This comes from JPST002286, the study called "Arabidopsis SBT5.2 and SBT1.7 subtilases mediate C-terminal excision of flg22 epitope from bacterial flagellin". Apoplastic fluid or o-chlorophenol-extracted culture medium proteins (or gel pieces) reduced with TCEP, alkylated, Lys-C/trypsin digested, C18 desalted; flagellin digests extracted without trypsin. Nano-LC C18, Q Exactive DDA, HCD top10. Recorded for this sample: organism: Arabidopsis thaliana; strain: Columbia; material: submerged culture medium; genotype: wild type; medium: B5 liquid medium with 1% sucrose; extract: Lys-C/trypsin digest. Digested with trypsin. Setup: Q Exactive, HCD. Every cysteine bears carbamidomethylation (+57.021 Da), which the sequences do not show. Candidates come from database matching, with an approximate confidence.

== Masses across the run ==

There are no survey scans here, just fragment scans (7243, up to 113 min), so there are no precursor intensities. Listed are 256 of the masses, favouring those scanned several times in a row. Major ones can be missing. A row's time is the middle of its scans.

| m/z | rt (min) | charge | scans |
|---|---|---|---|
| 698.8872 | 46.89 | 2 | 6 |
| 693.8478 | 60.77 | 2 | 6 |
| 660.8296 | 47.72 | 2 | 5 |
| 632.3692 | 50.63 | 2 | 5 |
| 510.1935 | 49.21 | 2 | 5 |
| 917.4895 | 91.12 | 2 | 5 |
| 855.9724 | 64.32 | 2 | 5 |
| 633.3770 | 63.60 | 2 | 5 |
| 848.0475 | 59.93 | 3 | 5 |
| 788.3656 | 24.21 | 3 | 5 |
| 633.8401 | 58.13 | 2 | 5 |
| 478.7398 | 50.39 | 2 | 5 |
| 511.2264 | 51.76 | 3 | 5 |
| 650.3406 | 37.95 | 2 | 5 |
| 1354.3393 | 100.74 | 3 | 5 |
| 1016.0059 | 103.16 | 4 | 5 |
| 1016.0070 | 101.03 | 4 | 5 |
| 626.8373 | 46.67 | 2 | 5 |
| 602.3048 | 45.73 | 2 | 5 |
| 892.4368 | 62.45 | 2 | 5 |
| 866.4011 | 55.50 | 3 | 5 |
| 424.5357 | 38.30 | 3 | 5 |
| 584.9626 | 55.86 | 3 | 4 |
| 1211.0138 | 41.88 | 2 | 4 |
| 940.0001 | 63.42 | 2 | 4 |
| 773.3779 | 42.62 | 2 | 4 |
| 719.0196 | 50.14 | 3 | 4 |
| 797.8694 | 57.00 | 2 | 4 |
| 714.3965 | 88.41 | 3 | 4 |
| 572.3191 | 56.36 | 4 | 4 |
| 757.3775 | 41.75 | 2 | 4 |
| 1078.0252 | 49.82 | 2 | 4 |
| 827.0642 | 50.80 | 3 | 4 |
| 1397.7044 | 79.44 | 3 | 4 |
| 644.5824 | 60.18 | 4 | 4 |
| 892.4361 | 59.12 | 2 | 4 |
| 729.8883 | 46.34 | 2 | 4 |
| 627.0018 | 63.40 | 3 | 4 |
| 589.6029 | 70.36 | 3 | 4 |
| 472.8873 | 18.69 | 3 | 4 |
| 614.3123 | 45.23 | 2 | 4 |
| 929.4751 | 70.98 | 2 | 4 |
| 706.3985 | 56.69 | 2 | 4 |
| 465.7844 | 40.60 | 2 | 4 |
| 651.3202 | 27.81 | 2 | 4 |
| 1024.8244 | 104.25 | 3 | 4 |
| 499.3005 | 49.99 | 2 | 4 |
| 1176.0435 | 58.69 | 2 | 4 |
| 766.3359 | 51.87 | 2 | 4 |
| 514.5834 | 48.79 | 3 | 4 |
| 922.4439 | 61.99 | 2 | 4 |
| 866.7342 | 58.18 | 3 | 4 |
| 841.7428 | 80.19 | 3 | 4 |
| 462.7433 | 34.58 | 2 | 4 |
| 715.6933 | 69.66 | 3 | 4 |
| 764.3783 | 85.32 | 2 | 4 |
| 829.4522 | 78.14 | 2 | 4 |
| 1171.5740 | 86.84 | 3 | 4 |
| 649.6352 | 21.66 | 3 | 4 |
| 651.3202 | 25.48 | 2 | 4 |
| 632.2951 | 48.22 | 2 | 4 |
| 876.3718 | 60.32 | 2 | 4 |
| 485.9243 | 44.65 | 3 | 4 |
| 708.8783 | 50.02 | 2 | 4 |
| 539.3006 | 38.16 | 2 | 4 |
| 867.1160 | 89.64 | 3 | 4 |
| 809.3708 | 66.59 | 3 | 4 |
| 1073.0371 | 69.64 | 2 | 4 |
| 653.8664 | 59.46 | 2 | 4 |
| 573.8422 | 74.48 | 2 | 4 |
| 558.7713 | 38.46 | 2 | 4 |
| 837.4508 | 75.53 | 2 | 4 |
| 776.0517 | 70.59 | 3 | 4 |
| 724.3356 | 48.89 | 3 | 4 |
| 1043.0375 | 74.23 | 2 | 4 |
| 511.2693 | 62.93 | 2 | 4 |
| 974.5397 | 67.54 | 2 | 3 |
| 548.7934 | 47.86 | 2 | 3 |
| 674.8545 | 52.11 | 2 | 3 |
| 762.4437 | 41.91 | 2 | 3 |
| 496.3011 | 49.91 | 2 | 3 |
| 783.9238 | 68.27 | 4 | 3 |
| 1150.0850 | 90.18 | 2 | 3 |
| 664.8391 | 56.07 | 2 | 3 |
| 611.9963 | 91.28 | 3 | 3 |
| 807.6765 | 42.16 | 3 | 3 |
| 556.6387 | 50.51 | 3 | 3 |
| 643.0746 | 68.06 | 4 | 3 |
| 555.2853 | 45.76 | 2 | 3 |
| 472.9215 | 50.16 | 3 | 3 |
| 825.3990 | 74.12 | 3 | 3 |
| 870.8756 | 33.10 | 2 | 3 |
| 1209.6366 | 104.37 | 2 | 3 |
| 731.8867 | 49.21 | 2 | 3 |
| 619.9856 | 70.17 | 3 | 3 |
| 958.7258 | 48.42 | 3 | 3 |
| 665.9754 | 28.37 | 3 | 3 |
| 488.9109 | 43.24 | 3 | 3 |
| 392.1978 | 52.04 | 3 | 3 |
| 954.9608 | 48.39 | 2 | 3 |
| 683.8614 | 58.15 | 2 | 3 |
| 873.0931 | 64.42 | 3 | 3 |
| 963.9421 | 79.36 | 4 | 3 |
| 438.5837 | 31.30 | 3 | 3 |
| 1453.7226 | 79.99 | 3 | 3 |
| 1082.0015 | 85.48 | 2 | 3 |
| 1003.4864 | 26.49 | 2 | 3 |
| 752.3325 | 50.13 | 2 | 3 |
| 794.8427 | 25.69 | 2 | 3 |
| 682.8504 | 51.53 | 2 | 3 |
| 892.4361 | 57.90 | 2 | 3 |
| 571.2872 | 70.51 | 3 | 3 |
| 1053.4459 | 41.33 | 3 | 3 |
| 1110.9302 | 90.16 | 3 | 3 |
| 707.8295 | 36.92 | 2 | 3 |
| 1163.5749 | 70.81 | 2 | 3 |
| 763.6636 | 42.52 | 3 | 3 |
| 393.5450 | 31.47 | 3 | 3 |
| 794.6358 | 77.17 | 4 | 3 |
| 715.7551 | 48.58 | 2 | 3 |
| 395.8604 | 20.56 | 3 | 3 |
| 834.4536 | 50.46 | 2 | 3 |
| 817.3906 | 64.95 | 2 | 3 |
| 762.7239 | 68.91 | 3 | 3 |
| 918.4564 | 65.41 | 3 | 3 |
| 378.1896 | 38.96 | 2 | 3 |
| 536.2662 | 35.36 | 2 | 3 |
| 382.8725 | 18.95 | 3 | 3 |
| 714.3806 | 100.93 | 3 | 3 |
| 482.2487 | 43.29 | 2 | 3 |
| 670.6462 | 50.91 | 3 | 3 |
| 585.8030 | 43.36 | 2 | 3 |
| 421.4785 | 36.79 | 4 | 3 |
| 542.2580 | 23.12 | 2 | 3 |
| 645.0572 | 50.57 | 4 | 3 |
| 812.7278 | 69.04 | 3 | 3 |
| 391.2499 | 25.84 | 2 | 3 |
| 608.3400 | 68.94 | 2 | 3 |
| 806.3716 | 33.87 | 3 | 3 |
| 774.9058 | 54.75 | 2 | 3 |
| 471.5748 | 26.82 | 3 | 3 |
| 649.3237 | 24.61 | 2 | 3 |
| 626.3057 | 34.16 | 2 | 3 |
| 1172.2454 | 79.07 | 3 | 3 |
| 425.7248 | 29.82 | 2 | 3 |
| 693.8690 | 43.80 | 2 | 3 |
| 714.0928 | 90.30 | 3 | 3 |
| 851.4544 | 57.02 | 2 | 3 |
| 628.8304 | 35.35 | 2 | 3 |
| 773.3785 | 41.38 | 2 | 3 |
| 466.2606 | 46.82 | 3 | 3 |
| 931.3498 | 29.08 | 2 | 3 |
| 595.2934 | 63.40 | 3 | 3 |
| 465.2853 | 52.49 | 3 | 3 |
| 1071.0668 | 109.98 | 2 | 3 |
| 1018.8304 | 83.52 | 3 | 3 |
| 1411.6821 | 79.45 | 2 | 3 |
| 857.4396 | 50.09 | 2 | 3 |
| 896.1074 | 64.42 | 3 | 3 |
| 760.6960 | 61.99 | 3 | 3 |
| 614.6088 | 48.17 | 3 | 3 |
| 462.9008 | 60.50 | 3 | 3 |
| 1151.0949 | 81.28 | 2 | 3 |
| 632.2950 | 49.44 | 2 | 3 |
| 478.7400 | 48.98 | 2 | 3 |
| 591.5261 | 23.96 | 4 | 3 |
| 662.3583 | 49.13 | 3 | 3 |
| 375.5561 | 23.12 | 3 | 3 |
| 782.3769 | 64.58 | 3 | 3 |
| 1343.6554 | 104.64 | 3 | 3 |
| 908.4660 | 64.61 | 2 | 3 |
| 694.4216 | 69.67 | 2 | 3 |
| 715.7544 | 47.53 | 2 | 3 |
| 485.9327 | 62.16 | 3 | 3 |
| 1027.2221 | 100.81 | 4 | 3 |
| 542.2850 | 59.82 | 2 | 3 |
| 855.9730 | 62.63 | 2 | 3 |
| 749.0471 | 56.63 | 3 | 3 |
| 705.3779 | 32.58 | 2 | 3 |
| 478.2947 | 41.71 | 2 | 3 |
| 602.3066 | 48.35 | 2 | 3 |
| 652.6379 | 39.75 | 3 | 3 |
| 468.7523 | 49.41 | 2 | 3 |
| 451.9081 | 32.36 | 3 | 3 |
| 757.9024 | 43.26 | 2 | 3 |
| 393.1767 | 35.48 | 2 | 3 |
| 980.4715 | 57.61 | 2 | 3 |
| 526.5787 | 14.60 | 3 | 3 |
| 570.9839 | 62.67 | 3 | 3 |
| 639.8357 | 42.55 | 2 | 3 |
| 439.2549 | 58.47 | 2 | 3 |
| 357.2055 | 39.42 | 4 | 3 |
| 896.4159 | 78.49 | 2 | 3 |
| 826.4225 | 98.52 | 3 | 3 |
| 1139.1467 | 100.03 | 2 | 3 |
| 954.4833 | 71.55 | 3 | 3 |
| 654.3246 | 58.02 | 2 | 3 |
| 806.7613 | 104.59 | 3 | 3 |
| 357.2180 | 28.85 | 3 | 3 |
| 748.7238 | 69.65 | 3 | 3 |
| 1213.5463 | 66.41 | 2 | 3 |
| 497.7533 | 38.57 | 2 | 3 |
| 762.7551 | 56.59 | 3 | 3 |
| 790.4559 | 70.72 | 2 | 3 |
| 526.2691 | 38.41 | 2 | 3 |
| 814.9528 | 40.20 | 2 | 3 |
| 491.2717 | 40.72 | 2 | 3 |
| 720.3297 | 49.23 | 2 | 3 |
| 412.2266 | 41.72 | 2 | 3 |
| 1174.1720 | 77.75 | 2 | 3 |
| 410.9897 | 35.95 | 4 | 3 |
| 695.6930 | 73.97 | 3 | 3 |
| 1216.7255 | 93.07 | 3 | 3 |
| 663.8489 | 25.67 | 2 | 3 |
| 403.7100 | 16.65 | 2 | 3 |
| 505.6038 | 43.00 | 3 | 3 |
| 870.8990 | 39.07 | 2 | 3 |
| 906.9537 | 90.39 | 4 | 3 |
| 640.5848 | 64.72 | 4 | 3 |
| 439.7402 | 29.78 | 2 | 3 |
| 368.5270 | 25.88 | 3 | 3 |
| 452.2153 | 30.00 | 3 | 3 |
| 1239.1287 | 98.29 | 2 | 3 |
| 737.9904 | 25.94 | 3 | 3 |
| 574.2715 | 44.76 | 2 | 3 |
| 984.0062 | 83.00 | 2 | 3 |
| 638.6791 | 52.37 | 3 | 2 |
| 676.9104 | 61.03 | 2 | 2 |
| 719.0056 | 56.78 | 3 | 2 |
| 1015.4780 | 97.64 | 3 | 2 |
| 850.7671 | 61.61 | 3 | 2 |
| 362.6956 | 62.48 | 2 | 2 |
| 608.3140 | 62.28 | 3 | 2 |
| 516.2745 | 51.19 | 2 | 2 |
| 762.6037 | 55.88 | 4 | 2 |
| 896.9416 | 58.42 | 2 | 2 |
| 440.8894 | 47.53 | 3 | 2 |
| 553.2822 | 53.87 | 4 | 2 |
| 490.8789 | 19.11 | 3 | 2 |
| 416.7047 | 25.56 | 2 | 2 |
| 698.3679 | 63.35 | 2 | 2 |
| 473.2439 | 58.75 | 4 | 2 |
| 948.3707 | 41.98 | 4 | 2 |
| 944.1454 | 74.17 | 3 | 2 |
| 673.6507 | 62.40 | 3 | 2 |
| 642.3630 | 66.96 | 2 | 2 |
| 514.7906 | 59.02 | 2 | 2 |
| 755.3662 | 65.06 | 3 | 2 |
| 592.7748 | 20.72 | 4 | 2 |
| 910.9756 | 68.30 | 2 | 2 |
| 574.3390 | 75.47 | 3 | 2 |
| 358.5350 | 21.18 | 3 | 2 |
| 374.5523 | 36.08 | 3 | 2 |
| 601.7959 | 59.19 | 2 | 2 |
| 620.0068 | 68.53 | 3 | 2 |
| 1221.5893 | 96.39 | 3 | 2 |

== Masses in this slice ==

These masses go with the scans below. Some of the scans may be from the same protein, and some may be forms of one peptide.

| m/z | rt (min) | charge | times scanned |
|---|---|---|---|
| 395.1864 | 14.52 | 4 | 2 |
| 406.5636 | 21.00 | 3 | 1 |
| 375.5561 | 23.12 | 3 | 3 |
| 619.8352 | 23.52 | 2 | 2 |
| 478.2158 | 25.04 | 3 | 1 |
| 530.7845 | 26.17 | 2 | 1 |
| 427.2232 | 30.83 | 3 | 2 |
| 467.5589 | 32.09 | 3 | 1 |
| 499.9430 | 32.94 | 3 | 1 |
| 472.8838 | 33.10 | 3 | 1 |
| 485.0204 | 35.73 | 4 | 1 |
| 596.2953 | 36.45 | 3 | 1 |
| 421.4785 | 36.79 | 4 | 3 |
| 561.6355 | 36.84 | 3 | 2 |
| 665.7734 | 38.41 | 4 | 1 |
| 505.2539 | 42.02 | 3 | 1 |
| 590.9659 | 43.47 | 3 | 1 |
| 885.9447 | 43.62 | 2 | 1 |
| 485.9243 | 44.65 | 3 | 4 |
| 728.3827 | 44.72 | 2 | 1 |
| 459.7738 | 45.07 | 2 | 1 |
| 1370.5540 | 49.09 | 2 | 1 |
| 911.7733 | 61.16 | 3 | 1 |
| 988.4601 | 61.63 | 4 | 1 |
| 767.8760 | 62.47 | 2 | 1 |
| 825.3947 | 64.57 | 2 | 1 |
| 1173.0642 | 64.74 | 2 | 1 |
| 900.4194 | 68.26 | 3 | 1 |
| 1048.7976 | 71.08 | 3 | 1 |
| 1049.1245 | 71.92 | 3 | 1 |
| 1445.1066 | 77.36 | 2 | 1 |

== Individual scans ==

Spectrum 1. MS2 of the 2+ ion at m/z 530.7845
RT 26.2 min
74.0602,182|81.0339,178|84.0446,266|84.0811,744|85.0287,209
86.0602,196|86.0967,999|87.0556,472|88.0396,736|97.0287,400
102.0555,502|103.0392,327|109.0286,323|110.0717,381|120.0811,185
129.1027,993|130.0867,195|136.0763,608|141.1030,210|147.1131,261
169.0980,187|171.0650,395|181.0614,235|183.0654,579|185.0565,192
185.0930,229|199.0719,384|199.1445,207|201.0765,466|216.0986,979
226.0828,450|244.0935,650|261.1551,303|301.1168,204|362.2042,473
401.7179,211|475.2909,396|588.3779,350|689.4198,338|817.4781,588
Top hit: NEGATLLTGGK
Confidence: 99%
Interpreted peaks:
74.06	immonium T
84.04	immonium E-H2O
84.08	immonium K-NH3
86.10	immonium L/I
87.06	a1
102.06	immonium E
129.10	y1-H2O
130.09	y1-NH3
147.11	y1
216.10	a2
226.08	b2-H2O
244.09	b2
261.16	y3
301.12	b3
362.20	y4
475.29	y5
588.38	y6
689.42	y7
817.48	y9

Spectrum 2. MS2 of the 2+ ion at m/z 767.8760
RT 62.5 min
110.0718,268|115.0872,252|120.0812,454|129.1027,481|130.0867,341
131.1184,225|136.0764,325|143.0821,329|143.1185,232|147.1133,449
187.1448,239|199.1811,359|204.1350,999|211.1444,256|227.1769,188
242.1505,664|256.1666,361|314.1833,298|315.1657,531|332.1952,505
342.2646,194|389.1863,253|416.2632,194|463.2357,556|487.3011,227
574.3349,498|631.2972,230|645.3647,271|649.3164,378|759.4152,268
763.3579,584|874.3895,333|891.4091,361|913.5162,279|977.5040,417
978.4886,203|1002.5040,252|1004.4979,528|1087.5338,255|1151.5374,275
Top hit: AALQM(ox)LQNWMQGK
Confidence: 99%
Interpreted peaks:
115.09	a2
129.10	y1-H2O
130.09	y1-NH3
143.08	b2
147.11	y1
204.14	y2
242.15	internal-LQ
256.17	b3
314.18	y3-H2O
315.17	y3-NH3
332.20	y3
389.19	internal-LQM(ox)
463.24	y4
649.32	y5
763.36	y6
874.39	y7-NH3
891.41	y7
1004.50	y8
1087.53	y9-CH4SO
1151.54	y9

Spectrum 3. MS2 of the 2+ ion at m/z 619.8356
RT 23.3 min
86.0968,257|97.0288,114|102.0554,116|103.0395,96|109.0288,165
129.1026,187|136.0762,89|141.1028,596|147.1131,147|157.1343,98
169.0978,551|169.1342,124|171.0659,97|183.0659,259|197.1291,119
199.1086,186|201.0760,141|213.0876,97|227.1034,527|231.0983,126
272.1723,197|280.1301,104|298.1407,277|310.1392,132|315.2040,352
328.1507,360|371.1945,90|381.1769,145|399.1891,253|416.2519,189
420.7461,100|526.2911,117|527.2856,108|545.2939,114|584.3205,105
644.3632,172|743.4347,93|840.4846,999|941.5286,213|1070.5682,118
Top hit: APETPVVETPAK
Confidence: 99%
Interpreted peaks:
102.06	immonium E
129.10	y1-H2O
141.10	a2
147.11	y1
169.10	b2
169.13	internal-PV-CO
197.13	internal-PV
199.11	internal-TP
213.09	internal-ET-H2O
227.10	internal-PE
231.10	internal-ET
280.13	b3-H2O
298.14	b3
310.14	internal-PET-H2O
315.20	y3
328.15	internal-PET
371.19	a4
381.18	b4-H2O
399.19	b4
416.25	y4
420.75	y8++
526.29	internal-PVVET
527.29	y5-H2O
545.29	y5
584.32	y11++
644.36	y6
743.43	y7
840.48	y8
941.53	y9
1070.57	y10

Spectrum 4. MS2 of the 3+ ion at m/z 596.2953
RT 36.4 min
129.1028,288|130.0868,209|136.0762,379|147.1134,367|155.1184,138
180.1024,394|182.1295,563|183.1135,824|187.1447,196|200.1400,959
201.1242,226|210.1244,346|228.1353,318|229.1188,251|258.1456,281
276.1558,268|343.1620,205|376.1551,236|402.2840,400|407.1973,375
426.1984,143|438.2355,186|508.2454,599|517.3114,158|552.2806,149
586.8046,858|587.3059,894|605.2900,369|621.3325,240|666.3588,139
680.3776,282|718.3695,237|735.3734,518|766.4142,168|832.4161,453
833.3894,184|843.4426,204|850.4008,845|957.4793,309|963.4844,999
Top hit: IM(ox)DIAGNVNYYDVRK
Confidence: 98%
Interpreted peaks:
129.10	y1-H2O
130.09	y1-NH3
136.08	immonium Y
147.11	y1
376.16	b3
402.28	y3
517.31	y4
680.38	y5
766.41	b8-CH4SO
843.44	y6
957.48	y7

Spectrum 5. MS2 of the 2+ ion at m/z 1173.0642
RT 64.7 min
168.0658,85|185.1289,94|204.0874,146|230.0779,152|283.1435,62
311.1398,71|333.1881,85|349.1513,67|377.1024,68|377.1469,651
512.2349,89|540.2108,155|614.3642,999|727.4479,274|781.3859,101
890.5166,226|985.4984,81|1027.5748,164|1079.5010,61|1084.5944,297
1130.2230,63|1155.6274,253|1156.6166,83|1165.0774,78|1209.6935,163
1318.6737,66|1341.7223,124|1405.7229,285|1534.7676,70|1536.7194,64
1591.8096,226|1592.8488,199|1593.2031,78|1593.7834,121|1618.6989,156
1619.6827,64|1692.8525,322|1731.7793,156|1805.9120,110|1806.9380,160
Top hit: NDFYITGESYAGHYIPALASR
Confidence: 99%
Interpreted peaks:
185.13	internal-AL
230.08	b2
283.14	internal-FY-CO
311.14	internal-FY
333.19	y3
349.15	a3
377.15	b3
540.21	b4
614.36	y6
727.45	y7
890.52	y8
1027.57	y9
1084.59	y10
1155.63	y11
1318.67	y12
1405.72	y13
1534.77	y14
1591.81	y15
1618.70	b14
1692.85	y16
1731.78	b15
1805.91	y17

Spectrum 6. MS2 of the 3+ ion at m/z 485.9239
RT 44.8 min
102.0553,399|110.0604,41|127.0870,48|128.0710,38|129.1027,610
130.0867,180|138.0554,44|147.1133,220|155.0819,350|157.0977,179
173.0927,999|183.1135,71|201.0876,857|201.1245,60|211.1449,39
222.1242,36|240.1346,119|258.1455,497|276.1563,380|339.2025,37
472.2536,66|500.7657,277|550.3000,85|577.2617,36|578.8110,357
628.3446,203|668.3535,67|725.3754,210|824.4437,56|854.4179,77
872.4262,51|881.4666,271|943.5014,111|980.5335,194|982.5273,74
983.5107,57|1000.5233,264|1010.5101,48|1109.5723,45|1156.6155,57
Top hit: AEVGVGPLRWDEK
Confidence: 99%
Interpreted peaks:
102.06	immonium E
127.09	internal-GP-CO
129.10	y1-H2O
130.09	y1-NH3
147.11	y1
155.08	internal-GP
157.10	internal-VG
173.09	a2
201.09	b2
211.14	internal-PL
258.15	y2-H2O
276.16	y2
472.25	y7++
500.77	y8++
550.30	y9++
577.26	y4
578.81	y10++
628.34	y11++
668.35	internal-PLRWD
943.50	y7
1000.52	y8
1156.62	y10

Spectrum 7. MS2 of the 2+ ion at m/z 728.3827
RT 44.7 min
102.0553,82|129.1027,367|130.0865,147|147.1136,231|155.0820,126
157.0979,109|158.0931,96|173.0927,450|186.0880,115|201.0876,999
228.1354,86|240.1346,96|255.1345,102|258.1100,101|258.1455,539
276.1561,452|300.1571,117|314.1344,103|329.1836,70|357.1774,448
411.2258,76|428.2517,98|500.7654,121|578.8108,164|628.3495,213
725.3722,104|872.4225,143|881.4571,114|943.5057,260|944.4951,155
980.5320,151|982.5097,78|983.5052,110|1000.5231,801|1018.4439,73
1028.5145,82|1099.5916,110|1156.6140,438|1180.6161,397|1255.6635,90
The same neutral mass as scan 6, in a different charge state and at about the same time. The peaks in common include scan 6's y1, y2, y7, y8, y8++, y10, y10++ and y11++.
Top hit: AEVGVGPLRWDEK
Confidence: 99%
Interpreted peaks:
102.06	immonium E
129.10	y1-H2O
130.09	y1-NH3
147.11	y1
155.08	internal-GP
157.10	internal-VG
173.09	a2
201.09	b2
258.15	y2-H2O
276.16	y2
300.16	b3
329.18	a4
357.18	b4
500.77	y8++
578.81	y10++
628.35	y11++
943.51	y7
982.51	y8-H2O
983.51	y8-NH3
1000.52	y8
1099.59	y9
1156.61	y10
1180.62	b11

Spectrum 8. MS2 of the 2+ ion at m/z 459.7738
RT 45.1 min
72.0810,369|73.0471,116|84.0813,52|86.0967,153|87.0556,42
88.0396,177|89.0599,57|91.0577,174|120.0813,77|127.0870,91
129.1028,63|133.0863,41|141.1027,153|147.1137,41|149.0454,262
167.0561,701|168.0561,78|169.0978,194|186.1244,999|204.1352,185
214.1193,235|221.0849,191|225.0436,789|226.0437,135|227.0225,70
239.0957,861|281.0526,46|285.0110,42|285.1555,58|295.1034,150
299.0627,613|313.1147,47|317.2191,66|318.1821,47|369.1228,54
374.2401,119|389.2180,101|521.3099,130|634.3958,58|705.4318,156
Top hit: NVALFGIGK
Confidence: 99%
Interpreted peaks:
72.08	immonium V
84.08	immonium K-NH3
86.10	immonium L/I
87.06	a1
120.08	immonium F
129.10	y1-H2O
147.11	y1
186.12	a2
204.14	y2
214.12	b2
285.16	b3
317.22	y3
318.18	internal-LFG
374.24	y4
389.22	internal-ALFG
521.31	y5
634.40	y6
705.43	y7

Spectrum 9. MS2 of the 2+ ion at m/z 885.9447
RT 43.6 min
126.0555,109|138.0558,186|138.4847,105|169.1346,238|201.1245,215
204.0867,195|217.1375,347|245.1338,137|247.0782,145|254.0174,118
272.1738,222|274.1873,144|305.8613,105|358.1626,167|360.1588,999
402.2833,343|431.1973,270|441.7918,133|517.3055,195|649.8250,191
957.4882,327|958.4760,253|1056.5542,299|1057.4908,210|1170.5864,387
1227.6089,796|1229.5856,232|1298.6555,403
Compared with scan 4, the neutral mass is about 15.99 Da lighter. The peaks in common include scan 4's y3, y4 and y7. Moved by the same mass: scan 4's b3 to 360.16.
Top hit: IMDIAGNVNYYDVRK
Confidence: 99%
Interpreted peaks:
217.14	a2
245.13	b2
360.16	b3
402.28	y3
431.20	internal-MDIA
517.31	y4
649.83	y11++
957.49	y7
1056.55	y8
1170.59	y9
1227.61	y10
1298.66	y11

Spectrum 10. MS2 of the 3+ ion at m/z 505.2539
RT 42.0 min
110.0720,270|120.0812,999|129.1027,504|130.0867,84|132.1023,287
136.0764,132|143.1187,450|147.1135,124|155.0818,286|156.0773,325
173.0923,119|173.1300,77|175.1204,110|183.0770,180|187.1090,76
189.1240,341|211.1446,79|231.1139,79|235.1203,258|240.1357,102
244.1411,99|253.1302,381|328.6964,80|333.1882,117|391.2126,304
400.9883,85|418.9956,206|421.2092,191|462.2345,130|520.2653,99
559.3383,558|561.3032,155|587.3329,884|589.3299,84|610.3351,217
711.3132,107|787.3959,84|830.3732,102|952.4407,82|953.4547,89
Top hit: SRFPVPPPECSAGI
Confidence: 90%
Interpreted peaks:
120.08	immonium F
132.10	y1
189.12	y2
244.14	b2
391.21	b3
421.21	internal-PPPE
559.34	a5
587.33	b5
830.37	y8

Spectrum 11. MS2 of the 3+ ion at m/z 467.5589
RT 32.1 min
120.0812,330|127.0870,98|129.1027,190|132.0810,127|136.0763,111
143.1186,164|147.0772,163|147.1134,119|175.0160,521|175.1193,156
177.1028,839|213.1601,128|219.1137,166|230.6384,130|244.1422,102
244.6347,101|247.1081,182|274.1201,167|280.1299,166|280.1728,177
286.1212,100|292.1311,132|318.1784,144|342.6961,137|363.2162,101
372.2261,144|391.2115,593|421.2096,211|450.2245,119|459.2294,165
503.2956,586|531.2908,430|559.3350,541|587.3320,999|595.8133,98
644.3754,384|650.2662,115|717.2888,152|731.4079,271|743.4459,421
Against scan 10, this peptide measures about 113.09 Da lighter. Shared peaks include that scan's b2, b3 and b5. Shifted by that mass: that scan's y8 to 717.29 (y7 here).
Top hit: SRFPVPPPECSAG
Confidence: 99%
Interpreted peaks:
120.08	immonium F
147.08	y2
244.14	b2
244.63	b4++
342.70	b6++
363.22	a3
391.21	b3
421.21	internal-PPPE
559.34	a5
587.33	b5
717.29	y7

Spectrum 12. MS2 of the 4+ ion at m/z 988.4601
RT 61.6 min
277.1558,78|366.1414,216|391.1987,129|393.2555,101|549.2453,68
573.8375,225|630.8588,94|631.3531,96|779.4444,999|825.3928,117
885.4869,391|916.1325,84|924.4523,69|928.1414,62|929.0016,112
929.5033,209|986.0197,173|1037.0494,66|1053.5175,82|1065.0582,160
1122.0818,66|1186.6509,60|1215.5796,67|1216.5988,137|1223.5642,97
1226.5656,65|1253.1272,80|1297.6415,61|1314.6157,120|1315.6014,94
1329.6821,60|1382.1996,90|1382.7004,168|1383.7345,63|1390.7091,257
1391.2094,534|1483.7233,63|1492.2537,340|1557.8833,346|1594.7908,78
Top hit: unidentified

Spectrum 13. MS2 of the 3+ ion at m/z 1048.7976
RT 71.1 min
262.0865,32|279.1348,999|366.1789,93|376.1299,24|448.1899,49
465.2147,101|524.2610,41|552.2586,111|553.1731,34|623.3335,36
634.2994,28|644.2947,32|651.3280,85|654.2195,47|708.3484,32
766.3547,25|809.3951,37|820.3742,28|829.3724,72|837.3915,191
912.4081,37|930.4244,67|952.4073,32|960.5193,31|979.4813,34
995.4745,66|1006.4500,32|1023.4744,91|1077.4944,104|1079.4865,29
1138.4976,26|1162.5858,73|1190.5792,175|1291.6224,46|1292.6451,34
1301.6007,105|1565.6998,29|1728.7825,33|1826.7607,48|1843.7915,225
Top hit: VRCNNGQTFITCNYDPPGNWVGEWPY
Confidence: 90%
Interpreted peaks:
262.09	internal-TC
279.13	y2
366.18	internal-PPGN
376.13	internal-TCN
465.21	y3
552.26	internal-PPGNW
553.17	internal-CNYD
644.29	b5
651.33	internal-PPGNWV
829.37	b7
912.41	b8-H2O
930.42	b8
1077.49	b9
1162.59	a10
1190.58	b10
1291.62	b11
1301.60	y11
1565.70	b13
1826.76	b15-NH3
1843.79	b15

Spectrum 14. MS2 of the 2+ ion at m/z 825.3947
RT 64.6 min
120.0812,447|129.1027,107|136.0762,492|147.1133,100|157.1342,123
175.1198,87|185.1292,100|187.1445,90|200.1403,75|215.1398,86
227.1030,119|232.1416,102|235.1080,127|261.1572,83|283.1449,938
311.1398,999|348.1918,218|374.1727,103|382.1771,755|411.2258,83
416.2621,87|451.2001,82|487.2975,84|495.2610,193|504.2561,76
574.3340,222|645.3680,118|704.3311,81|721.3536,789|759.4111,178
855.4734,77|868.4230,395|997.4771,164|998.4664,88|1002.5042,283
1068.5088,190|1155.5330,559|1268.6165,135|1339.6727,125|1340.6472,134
Top hit: FYAISAEFPEFSNK
Confidence: 99%
Interpreted peaks:
120.08	immonium F
129.10	y1-H2O
136.08	immonium Y
147.11	y1
157.13	internal-AI-CO
185.13	internal-AI
227.10	internal-PE
235.11	internal-YA
261.16	y2
283.14	a2
311.14	b2
348.19	y3
374.17	internal-EFP
382.18	b3
495.26	b4
704.33	y6-NH3
721.35	y6
868.42	y7
997.48	y8
1068.51	y9
1155.53	b10
1268.62	y11
1339.67	y12

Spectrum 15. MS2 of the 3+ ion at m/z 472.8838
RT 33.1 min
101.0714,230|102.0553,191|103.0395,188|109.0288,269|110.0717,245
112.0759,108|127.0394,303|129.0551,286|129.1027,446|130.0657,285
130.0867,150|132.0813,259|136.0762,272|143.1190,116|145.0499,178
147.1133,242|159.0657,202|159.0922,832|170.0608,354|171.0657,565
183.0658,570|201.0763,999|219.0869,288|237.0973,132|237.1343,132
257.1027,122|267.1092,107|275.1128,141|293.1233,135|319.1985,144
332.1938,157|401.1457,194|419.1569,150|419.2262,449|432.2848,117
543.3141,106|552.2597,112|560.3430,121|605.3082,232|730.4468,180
Top hit: WVHEMEWSGQK
Confidence: 99%
Interpreted peaks:
101.07	immonium Q
102.06	immonium E
110.07	immonium H
129.10	y1-H2O
130.09	y1-NH3
147.11	y1
159.09	immonium W
332.19	y3
419.23	y4
552.26	b4
605.31	y5

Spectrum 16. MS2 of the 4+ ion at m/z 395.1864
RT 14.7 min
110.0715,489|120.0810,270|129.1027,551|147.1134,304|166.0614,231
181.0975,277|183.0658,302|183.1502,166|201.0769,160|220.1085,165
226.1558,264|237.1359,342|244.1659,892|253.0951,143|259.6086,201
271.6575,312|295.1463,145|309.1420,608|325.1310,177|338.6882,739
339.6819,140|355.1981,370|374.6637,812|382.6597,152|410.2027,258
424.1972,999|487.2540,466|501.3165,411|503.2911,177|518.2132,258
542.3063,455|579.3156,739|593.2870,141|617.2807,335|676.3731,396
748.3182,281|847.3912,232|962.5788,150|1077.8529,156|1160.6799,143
Top hit: VHDAGHMVPM(ox)DQPK
Confidence: 99%
Interpreted peaks:
110.07	immonium H
129.10	y1-H2O
147.11	y1
226.16	y2-H2O
237.14	b2
244.17	y2
253.10	internal-HD
309.14	b6++
355.20	y3-NH3
374.66	b7++
424.20	b8++
487.25	y4
617.28	b6
748.32	b7
847.39	b8

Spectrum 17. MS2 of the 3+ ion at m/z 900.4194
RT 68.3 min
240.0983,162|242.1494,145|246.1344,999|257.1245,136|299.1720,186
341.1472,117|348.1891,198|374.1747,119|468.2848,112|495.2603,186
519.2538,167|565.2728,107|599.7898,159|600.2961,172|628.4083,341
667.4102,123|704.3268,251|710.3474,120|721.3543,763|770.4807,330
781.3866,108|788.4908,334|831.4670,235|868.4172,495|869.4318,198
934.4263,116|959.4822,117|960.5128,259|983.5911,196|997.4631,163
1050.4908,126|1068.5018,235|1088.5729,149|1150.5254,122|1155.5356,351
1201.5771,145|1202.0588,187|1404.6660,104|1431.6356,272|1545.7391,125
Against scan 14, the neutral mass is about 1049.46 Da heavier. The peaks in common include scan 14's y3, y6, y7, y8 and y9.
Top hit: GIQTSEDYRFYAISAEFPEFSNK
Confidence: 90%
Interpreted peaks:
299.17	b3
348.19	y3
374.17	internal-EFP
495.26	y4
704.33	y6-NH3
721.35	y6
868.42	y7
997.46	y8
1050.49	b9
1068.50	y9
1150.53	y19++
1155.54	y10

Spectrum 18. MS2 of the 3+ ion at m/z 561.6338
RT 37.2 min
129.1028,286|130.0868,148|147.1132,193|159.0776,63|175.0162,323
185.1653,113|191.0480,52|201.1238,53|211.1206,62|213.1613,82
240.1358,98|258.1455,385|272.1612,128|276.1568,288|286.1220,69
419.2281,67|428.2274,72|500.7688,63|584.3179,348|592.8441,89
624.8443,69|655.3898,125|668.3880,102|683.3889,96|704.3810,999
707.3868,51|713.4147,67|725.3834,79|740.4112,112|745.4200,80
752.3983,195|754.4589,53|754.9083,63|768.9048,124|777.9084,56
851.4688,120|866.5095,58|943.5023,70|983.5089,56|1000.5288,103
Relative to scan 7, this peptide measures about 227.13 Da heavier. The peaks in common include scan 7's y1, y2, y7, y8 and y8++. Moved by the same mass: scan 7's b2 to 428.23 (b4 here), b4 to 584.32 (b6 here).
Top hit: ARAEVGVGPLRWDEK
Confidence: 90%
Interpreted peaks:
129.10	y1-H2O
130.09	y1-NH3
147.11	y1
211.12	b2-NH3
258.15	y2-H2O
276.16	y2
419.23	b9++
428.23	b4
500.77	y8++
584.32	b6
655.39	a7
683.39	b7
704.38	b13++
740.41	b8
768.90	b14++
943.50	y7
983.51	y8-NH3
1000.53	y8

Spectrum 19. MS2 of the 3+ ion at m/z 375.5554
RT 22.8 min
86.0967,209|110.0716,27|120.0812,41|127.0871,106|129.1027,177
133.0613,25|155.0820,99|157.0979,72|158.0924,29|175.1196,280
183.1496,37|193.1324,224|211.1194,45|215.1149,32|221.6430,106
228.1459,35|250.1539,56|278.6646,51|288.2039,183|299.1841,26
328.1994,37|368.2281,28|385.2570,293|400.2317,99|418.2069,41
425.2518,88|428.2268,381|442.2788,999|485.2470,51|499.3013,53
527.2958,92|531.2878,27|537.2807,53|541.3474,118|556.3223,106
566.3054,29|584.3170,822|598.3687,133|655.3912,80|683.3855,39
Against scan 18, this peptide measures about 558.24 Da lighter. Shared peaks include scan 18's b4, b6 and b7. Shifted by that mass: scan 18's y7 to 385.26 (y3 here).
Top hit: ARAEVGVGPLR
Confidence: 99%
Interpreted peaks:
86.10	immonium L/I
127.09	internal-GP-CO
129.10	internal-VG-CO
155.08	internal-GP
157.10	internal-VG
158.09	y1-NH3
175.12	y1
193.13	y3++
211.12	b2-NH3
221.64	y4++
228.15	b2
288.20	y2
299.18	b3
368.23	y3-NH3
385.26	y3
400.23	a4
425.25	y4-NH3
428.23	b4
442.28	y4
499.30	a5
527.30	b5
541.35	y5
556.32	a6
566.31	b6-H2O
584.32	b6
598.37	y6
655.39	a7
683.39	b7

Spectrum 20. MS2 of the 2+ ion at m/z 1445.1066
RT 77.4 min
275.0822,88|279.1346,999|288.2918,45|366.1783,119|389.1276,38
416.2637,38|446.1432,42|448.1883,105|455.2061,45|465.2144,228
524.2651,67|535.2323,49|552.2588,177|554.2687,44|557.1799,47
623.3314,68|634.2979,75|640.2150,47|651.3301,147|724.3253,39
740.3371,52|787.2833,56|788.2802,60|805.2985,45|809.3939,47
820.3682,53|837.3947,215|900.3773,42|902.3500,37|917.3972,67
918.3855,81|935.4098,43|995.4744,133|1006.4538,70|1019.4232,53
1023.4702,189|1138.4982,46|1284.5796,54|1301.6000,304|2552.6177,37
Compared with scan 13, this peptide measures about 255.17 Da lighter. The peaks in common include scan 13's y2, y3 and y11. Moved by the same mass: that scan's b5 to 389.13 (b3 here), b10 to 935.41 (b8 here).
Top hit: CNNGQTFITCNYDPPGNWVGEWPY
Confidence: 90%
Interpreted peaks:
275.08	b2
279.13	y2
366.18	internal-PPGN
389.13	b3
446.14	b4
455.21	internal-PGNW
465.21	y3
552.26	internal-PPGNW
557.18	b5-NH3
651.33	internal-PPGNWV
805.30	b7-NH3
917.40	b8-H2O
918.39	b8-NH3
935.41	b8
1019.42	b9-NH3
1284.58	y11-NH3
1301.60	y11

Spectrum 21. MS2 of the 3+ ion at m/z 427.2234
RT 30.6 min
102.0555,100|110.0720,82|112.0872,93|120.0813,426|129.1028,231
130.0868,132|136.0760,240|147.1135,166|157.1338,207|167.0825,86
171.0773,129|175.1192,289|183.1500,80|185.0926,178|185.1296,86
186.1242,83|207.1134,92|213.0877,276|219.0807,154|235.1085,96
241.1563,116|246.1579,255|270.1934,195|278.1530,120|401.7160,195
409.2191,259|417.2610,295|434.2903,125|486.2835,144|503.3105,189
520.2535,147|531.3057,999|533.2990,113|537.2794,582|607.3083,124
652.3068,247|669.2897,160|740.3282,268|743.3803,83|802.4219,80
Top hit: RLFNPDQYAR
Confidence: 99%
Interpreted peaks:
112.09	immonium R-NH3
120.08	immonium F
136.08	immonium Y
175.12	y1
185.09	internal-PD-CO
207.11	internal-YA-CO
213.09	internal-PD
235.11	internal-YA
246.16	y2
270.19	b2
409.22	y3
417.26	b3
503.31	a4
520.25	y4-NH3
531.31	b4
537.28	y4
652.31	y5
743.38	b6

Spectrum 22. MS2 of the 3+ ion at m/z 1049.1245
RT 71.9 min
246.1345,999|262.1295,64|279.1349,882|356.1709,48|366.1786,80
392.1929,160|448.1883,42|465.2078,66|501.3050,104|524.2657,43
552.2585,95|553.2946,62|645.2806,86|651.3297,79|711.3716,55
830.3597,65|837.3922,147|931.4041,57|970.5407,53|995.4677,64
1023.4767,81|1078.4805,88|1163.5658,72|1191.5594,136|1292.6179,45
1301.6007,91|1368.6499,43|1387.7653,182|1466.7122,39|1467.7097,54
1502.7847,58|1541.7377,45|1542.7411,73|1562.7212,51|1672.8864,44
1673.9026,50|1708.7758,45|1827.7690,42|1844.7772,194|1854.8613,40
Against scan 13, the neutral mass is about 0.98 Da heavier. Recurring here: scan 13's y2 and y11. Moved by the same mass: scan 13's b5 to 645.28, b7 to 830.36, b8 to 931.40, b9 to 1078.48, b10 to 1191.56.
Top hit: VRCNN(deam)GQTFITCNYDPPGNWVGEWPY
Confidence: 75%
Close rivals: VRCN(deam)NGQTFITCNYDPPGNWVGEWPY (10%)
Interpreted peaks, taking the likeliest candidate:
279.13	y2
366.18	internal-PPGN
552.26	internal-PPGNW
645.28	b5
651.33	internal-PPGNWV
830.36	b7
931.40	b8
1078.48	b9
1163.57	a10
1191.56	b10
1292.62	b11
1301.60	y11
1827.77	b15-NH3
1844.78	b15

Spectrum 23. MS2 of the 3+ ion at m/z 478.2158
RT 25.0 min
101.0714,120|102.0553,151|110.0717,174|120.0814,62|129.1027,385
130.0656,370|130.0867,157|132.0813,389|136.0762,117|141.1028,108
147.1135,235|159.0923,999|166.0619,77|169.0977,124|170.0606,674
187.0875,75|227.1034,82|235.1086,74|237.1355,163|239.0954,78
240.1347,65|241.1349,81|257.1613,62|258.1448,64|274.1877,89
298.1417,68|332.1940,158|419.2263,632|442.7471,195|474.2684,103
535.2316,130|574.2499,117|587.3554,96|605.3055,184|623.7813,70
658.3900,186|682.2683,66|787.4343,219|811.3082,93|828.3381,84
Against scan 15, this peptide measures about 16.00 Da heavier. The peaks in common include scan 15's y1, y3, y4 and y5.
Top hit: WVHEM(ox)EWSGQK
Confidence: 99%
Interpreted peaks:
101.07	immonium Q
102.06	immonium E
110.07	immonium H
129.10	y1-H2O
130.09	y1-NH3
147.11	y1
159.09	immonium W
257.16	y2-H2O
258.14	y2-NH3
332.19	y3
419.23	y4
574.25	y9++
605.31	y5
623.78	y10++
828.34	b6

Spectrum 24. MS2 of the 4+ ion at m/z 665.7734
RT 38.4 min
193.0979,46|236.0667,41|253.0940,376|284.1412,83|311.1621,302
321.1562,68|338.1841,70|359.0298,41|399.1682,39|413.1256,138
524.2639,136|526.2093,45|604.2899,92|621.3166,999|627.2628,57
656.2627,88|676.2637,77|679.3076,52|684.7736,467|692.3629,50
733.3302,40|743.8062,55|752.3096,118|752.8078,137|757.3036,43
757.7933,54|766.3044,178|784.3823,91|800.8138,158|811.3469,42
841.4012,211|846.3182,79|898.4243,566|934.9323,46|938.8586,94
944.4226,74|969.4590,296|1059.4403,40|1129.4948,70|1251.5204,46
Top hit: DHCINNDRGNDGYCAGGYPWYR
Confidence: 99%
Interpreted peaks:
253.09	b2
284.14	internal-PW
311.16	y4++
321.16	y2-NH3
338.18	y2
413.13	b3
524.26	y3
526.21	b4
604.29	y4-NH3
621.32	y4
656.26	b11++
676.26	b12-NH3++
684.77	b12++
757.30	b13-H2O++
757.79	b13-NH3++
766.30	b13++
784.38	y5
841.40	y6
846.32	b14++
898.42	y7
938.86	b17++
969.46	y8
1059.44	y18-NH3++
1129.49	y9

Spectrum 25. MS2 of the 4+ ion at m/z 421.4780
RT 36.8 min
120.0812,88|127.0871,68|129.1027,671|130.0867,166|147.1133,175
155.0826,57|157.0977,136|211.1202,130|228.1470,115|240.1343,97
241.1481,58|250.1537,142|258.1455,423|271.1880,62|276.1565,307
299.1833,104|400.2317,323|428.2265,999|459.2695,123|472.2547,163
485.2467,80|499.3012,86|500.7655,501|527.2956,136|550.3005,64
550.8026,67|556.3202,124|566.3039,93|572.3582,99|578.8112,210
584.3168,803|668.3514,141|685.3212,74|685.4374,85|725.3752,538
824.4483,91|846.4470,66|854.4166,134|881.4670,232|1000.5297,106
Same neutral mass as scan 18, at another charge and at about the same time. Shared peaks include that scan's b4, b6, y1, y2, y8 and y8++.
Top hit: ARAEVGVGPLRWDEK
Confidence: 99%
Interpreted peaks:
127.09	internal-GP-CO
129.10	y1-H2O
130.09	y1-NH3
147.11	y1
155.08	internal-GP
157.10	internal-VG
211.12	b2-NH3
228.15	b2
258.15	y2-H2O
271.19	a3
276.16	y2
299.18	b3
400.23	a4
428.23	b4
472.25	y7++
499.30	a5
500.77	y8++
527.30	b5
550.30	y9++
550.80	y9++ iso1
556.32	a6
566.30	b6-H2O
578.81	y10++
584.32	b6
668.35	internal-PLRWD
846.45	y6
1000.53	y8

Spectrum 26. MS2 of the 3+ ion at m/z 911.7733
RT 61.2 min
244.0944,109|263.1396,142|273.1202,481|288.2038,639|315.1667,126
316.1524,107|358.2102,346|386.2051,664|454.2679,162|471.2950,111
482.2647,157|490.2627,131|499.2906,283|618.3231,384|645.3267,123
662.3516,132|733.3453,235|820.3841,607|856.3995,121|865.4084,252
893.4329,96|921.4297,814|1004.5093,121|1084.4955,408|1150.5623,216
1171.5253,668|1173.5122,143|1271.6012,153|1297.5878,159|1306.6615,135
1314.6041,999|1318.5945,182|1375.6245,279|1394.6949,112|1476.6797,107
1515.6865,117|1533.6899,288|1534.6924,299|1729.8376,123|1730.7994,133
Top hit: ASNLIYVDQPVGTGFSYTSDQSDLR
Confidence: 99%
Interpreted peaks:
244.09	internal-DQ
263.14	internal-YV
273.12	b3
288.20	y2
315.17	internal-SNL
316.15	internal-SDL
358.21	a4
386.21	b4
471.30	a5
482.26	b5-NH3
490.26	y4
499.29	b5
618.32	y5
645.33	b6-NH3
662.35	b6
733.35	y6
820.38	y7
856.40	y16-H2O++
865.41	y16++
921.43	y8
1004.51	b9
1084.50	y9
1171.53	y10
1318.59	y11
1375.62	y12
1476.68	y13
1515.69	y14-H2O
1533.69	y14
1534.69	y14 iso1

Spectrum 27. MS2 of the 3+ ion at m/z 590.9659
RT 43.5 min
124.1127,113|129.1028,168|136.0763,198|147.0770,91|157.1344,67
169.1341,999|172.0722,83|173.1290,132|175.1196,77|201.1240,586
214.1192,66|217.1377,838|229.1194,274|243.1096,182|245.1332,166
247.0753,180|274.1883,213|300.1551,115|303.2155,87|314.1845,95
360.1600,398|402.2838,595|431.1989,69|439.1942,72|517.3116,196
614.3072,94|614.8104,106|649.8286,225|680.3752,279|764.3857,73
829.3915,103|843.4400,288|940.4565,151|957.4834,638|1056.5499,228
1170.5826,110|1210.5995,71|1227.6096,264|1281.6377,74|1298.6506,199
The same neutral mass as scan 9, in a different charge state and at about the same time. Recurring here: that scan's y3, y4, y7, y8, y9, y10, y11 and y11++.
Top hit: IMDIAGNVNYYDVRK
Confidence: 99%
Interpreted peaks:
129.10	y1-H2O
136.08	immonium Y
172.07	internal-GN
201.12	internal-DI-CO
214.12	internal-NV
217.14	a2
229.12	internal-DI
243.11	internal-AGN
245.13	b2
247.08	internal-MD
300.16	internal-DIA
303.22	y2
360.16	b3
402.28	y3
431.20	internal-MDIA
517.31	y4
614.31	y10++
614.81	y10++ iso1
649.83	y11++
680.38	y5
843.44	y6
940.46	y7-NH3
957.48	y7
1056.55	y8
1170.58	y9
1210.60	y10-NH3
1227.61	y10
1281.64	y11-NH3
1298.65	y11

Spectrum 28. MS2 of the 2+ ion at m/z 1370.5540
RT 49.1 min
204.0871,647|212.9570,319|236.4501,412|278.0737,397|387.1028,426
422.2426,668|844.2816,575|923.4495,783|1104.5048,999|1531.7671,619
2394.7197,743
Top hit: ECSADGGEGDACASSYTVCNNIFQK
Confidence: 60%
Interpreted peaks:
422.24	y3
923.45	y7

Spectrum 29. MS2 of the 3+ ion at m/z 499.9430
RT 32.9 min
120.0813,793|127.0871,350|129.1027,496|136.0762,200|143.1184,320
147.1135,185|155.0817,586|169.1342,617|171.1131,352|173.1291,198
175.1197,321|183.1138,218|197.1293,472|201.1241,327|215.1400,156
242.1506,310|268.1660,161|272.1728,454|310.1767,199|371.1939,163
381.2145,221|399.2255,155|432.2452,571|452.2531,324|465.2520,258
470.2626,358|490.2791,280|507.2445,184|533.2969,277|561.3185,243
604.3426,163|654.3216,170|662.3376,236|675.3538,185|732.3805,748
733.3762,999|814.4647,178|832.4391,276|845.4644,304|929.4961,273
Top hit: EVVAAVPVAETPSTK
Confidence: 99%
Interpreted peaks:
129.10	y1-H2O
147.11	y1
201.12	a2
242.15	internal-VAA
268.17	internal-AVP
310.18	b3-H2O
381.21	b4-H2O
399.23	b4
432.25	y4
452.25	b5-H2O
465.25	y9++
470.26	b5
533.30	y5
662.34	y6
733.38	y7
832.44	y8
929.50	y9

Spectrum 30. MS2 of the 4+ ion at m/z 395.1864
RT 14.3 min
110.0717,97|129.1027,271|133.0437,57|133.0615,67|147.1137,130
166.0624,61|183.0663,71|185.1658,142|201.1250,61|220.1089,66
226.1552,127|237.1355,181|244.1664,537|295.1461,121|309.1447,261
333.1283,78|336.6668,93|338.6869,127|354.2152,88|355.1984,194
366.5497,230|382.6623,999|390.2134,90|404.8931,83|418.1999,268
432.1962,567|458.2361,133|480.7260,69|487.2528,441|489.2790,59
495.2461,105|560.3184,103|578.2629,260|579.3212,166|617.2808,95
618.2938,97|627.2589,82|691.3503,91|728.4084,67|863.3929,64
The same precursor as scan 16 and at about the same time. A modification may sit on another residue here, which would move the fragments between the two sites. The peaks in common include that scan's b2, b6, b6++, y1, y2 and y4.
Top hit: VHDAGHM(ox)VPMDQPK
Confidence: 99%
Interpreted peaks:
110.07	immonium H
129.10	y1-H2O
147.11	y1
226.16	y2-H2O
237.14	b2
244.17	y2
309.14	b6++
354.22	y3-H2O
355.20	y3-NH3
382.66	b7++
432.20	b8++
480.73	b9++
487.25	y4
617.28	b6
618.29	y5
863.39	b8

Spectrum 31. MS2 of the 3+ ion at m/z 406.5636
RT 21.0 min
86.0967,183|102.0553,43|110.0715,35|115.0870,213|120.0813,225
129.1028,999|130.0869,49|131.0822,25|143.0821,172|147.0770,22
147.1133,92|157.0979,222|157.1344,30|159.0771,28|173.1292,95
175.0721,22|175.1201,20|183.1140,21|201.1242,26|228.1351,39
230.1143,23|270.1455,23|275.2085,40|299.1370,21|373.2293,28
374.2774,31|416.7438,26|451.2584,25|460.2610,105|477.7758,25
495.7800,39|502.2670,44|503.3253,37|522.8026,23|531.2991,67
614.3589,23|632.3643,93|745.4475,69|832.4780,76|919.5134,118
Top hit: GVAASSLEEVKK
Confidence: 99%
Interpreted peaks:
86.10	immonium L/I
102.06	immonium E
115.09	internal-AA-CO
129.10	a2
130.09	y1-NH3
131.08	internal-AS-CO
143.08	internal-AA
147.08	internal-SS-CO
147.11	y1
157.10	b2
159.08	internal-AS
173.13	internal-SL-CO
175.07	internal-SS
183.11	internal-SL-H2O
201.12	internal-SL
228.14	b3
230.11	internal-AAS
275.21	y2
373.23	y6++
374.28	y3
416.74	y7++
451.26	y8-H2O++
460.26	y8++
495.78	y9++
503.33	y4
531.30	y10++
614.36	y5-H2O
632.36	y5
745.45	y6
832.48	y7
919.51	y8

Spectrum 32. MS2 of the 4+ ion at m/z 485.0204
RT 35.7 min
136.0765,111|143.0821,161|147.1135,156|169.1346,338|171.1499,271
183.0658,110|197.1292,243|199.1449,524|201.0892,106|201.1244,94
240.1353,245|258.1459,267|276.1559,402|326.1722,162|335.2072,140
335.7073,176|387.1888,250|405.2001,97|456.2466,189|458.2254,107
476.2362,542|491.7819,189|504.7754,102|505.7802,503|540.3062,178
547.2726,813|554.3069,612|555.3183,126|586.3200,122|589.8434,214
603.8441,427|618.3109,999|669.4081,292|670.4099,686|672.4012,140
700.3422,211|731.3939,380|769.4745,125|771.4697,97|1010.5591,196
Top hit: KEEAKPVEVPVLAAAEEK
Confidence: 99%
Interpreted peaks:
143.08	internal-AA
147.11	y1
169.13	internal-PV-CO
197.13	internal-PV
201.09	internal-EA
240.14	b2-H2O
258.15	b2
276.16	y2
326.17	internal-PVE
387.19	b3
405.20	y3
456.25	b8++
458.23	b4
476.24	y4
505.78	b9++
547.27	y5
554.31	b10++
586.32	b5
603.84	b11++
618.31	y6
731.39	y7
1010.56	b9

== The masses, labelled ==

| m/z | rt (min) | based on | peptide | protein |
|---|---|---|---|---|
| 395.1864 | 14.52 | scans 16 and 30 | VHDAGHM(ox)VPMDQPK | SCPL48 |
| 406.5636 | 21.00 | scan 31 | GVAASSLEEVKK | At2g20420 |
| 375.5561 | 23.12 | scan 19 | ARAEVGVGPLR | ATCAPE3 |
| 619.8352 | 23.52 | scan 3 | APETPVVETPAK | PCAP2 |
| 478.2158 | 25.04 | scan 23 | WVHEM(ox)EWSGQK | SCPL48 |
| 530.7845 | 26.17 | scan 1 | NEGATLLTGGK | ALDH2C4 |
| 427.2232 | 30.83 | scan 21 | RLFNPDQYAR | At4g30140 |
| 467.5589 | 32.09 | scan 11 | SRFPVPPPECSAG | XTH7 |
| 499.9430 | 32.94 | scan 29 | EVVAAVPVAETPSTK | PCAP2 |
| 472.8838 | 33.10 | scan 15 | WVHEMEWSGQK | SCPL48 |
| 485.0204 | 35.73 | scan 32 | KEEAKPVEVPVLAAAEEK | PCAP2 |
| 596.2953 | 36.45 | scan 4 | IM(ox)DIAGNVNYYDVRK | SCPL48 |
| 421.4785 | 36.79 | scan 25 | ARAEVGVGPLRWDEK | ATCAPE3 |
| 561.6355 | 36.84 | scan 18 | ARAEVGVGPLRWDEK | ATCAPE3 |
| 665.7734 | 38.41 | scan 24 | DHCINNDRGNDGYCAGGYPWYR | PDF1.5 |
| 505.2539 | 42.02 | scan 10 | SRFPVPPPECSAGI | XTH7 |
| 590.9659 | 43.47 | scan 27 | IMDIAGNVNYYDVRK | SCPL48 |
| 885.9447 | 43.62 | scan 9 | IMDIAGNVNYYDVRK | SCPL48 |
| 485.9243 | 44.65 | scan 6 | AEVGVGPLRWDEK | ATCAPE3 |
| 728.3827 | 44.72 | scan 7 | AEVGVGPLRWDEK | ATCAPE3 |
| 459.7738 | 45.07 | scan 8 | NVALFGIGK | At4g30140 |
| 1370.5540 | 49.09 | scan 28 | ECSADGGEGDACASSYTVCNNIFQK (uncertain) | SCPL48, if the peptide is right |
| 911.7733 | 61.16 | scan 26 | ASNLIYVDQPVGTGFSYTSDQSDLR | SCPL48 |
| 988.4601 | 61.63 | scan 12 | unknown | - |
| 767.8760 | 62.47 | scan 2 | AALQM(ox)LQNWMQGK | SCPL48 |
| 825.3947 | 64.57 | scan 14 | FYAISAEFPEFSNK | CRT1 (or a close relative) |
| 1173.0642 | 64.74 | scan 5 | NDFYITGESYAGHYIPALASR | SCPL48 |
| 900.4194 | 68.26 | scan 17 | GIQTSEDYRFYAISAEFPEFSNK | CRT1 (or a close relative) |
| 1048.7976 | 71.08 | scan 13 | VRCNNGQTFITCNYDPPGNWVGEWPY | ATCAPE3 |
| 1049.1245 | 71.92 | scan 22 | VRCNN(deam)GQTFITCNYDPPGNWVGEWPY (site uncertain) | ATCAPE3 |
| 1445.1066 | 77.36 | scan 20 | CNNGQTFITCNYDPPGNWVGEWPY | ATCAPE3 |

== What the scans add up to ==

- Scans 2, 4, 5, 9, 15, 16, 23, 26, 27 and 30: 6 peptides of Serine carboxypeptidase-like 48 (SCPL48, Q56WF8, Arabidopsis thaliana). These scans cover residues 172-196, 223-243, 333-347, 432-442 and 473-499 of its 510 residues. Scan 28 may belong here too.
- Scans 3, 29 and 32: 3 peptides of Plasma membrane-associated cation-binding protein 2 (PCAP2, Q9LU05, Arabidopsis thaliana). These scans cover residues 73-90 and 130-156 of its 168 residues.
- Scans 6, 7, 13, 18, 19, 20, 22 and 25: 5 peptides of Pathogenesis-related protein 1 (ATCAPE3, O81888, Arabidopsis thaliana). These scans cover residues 40-54 and 138-163 of its 163 residues.
- Scans 8 and 21: 2 peptides of GDSL esterase/lipase At4g30140 (At4g30140, Q9SZW7, Arabidopsis thaliana). These scans cover residues 180-189 and 209-217 of its 348 residues.
- Scans 10 and 11: 2 peptides of Probable xyloglucan endotransglucosylase/hydrolase protein 7 (XTH7, Q8LER3, Arabidopsis thaliana). These scans cover residues 280-293 of its 293 residues.
- Scans 14 and 17: 2 peptides of Calreticulin-1 (CRT1, O04151, Arabidopsis thaliana). These scans cover residues 68-90 of its 425 residues. Each could also come from a close relative.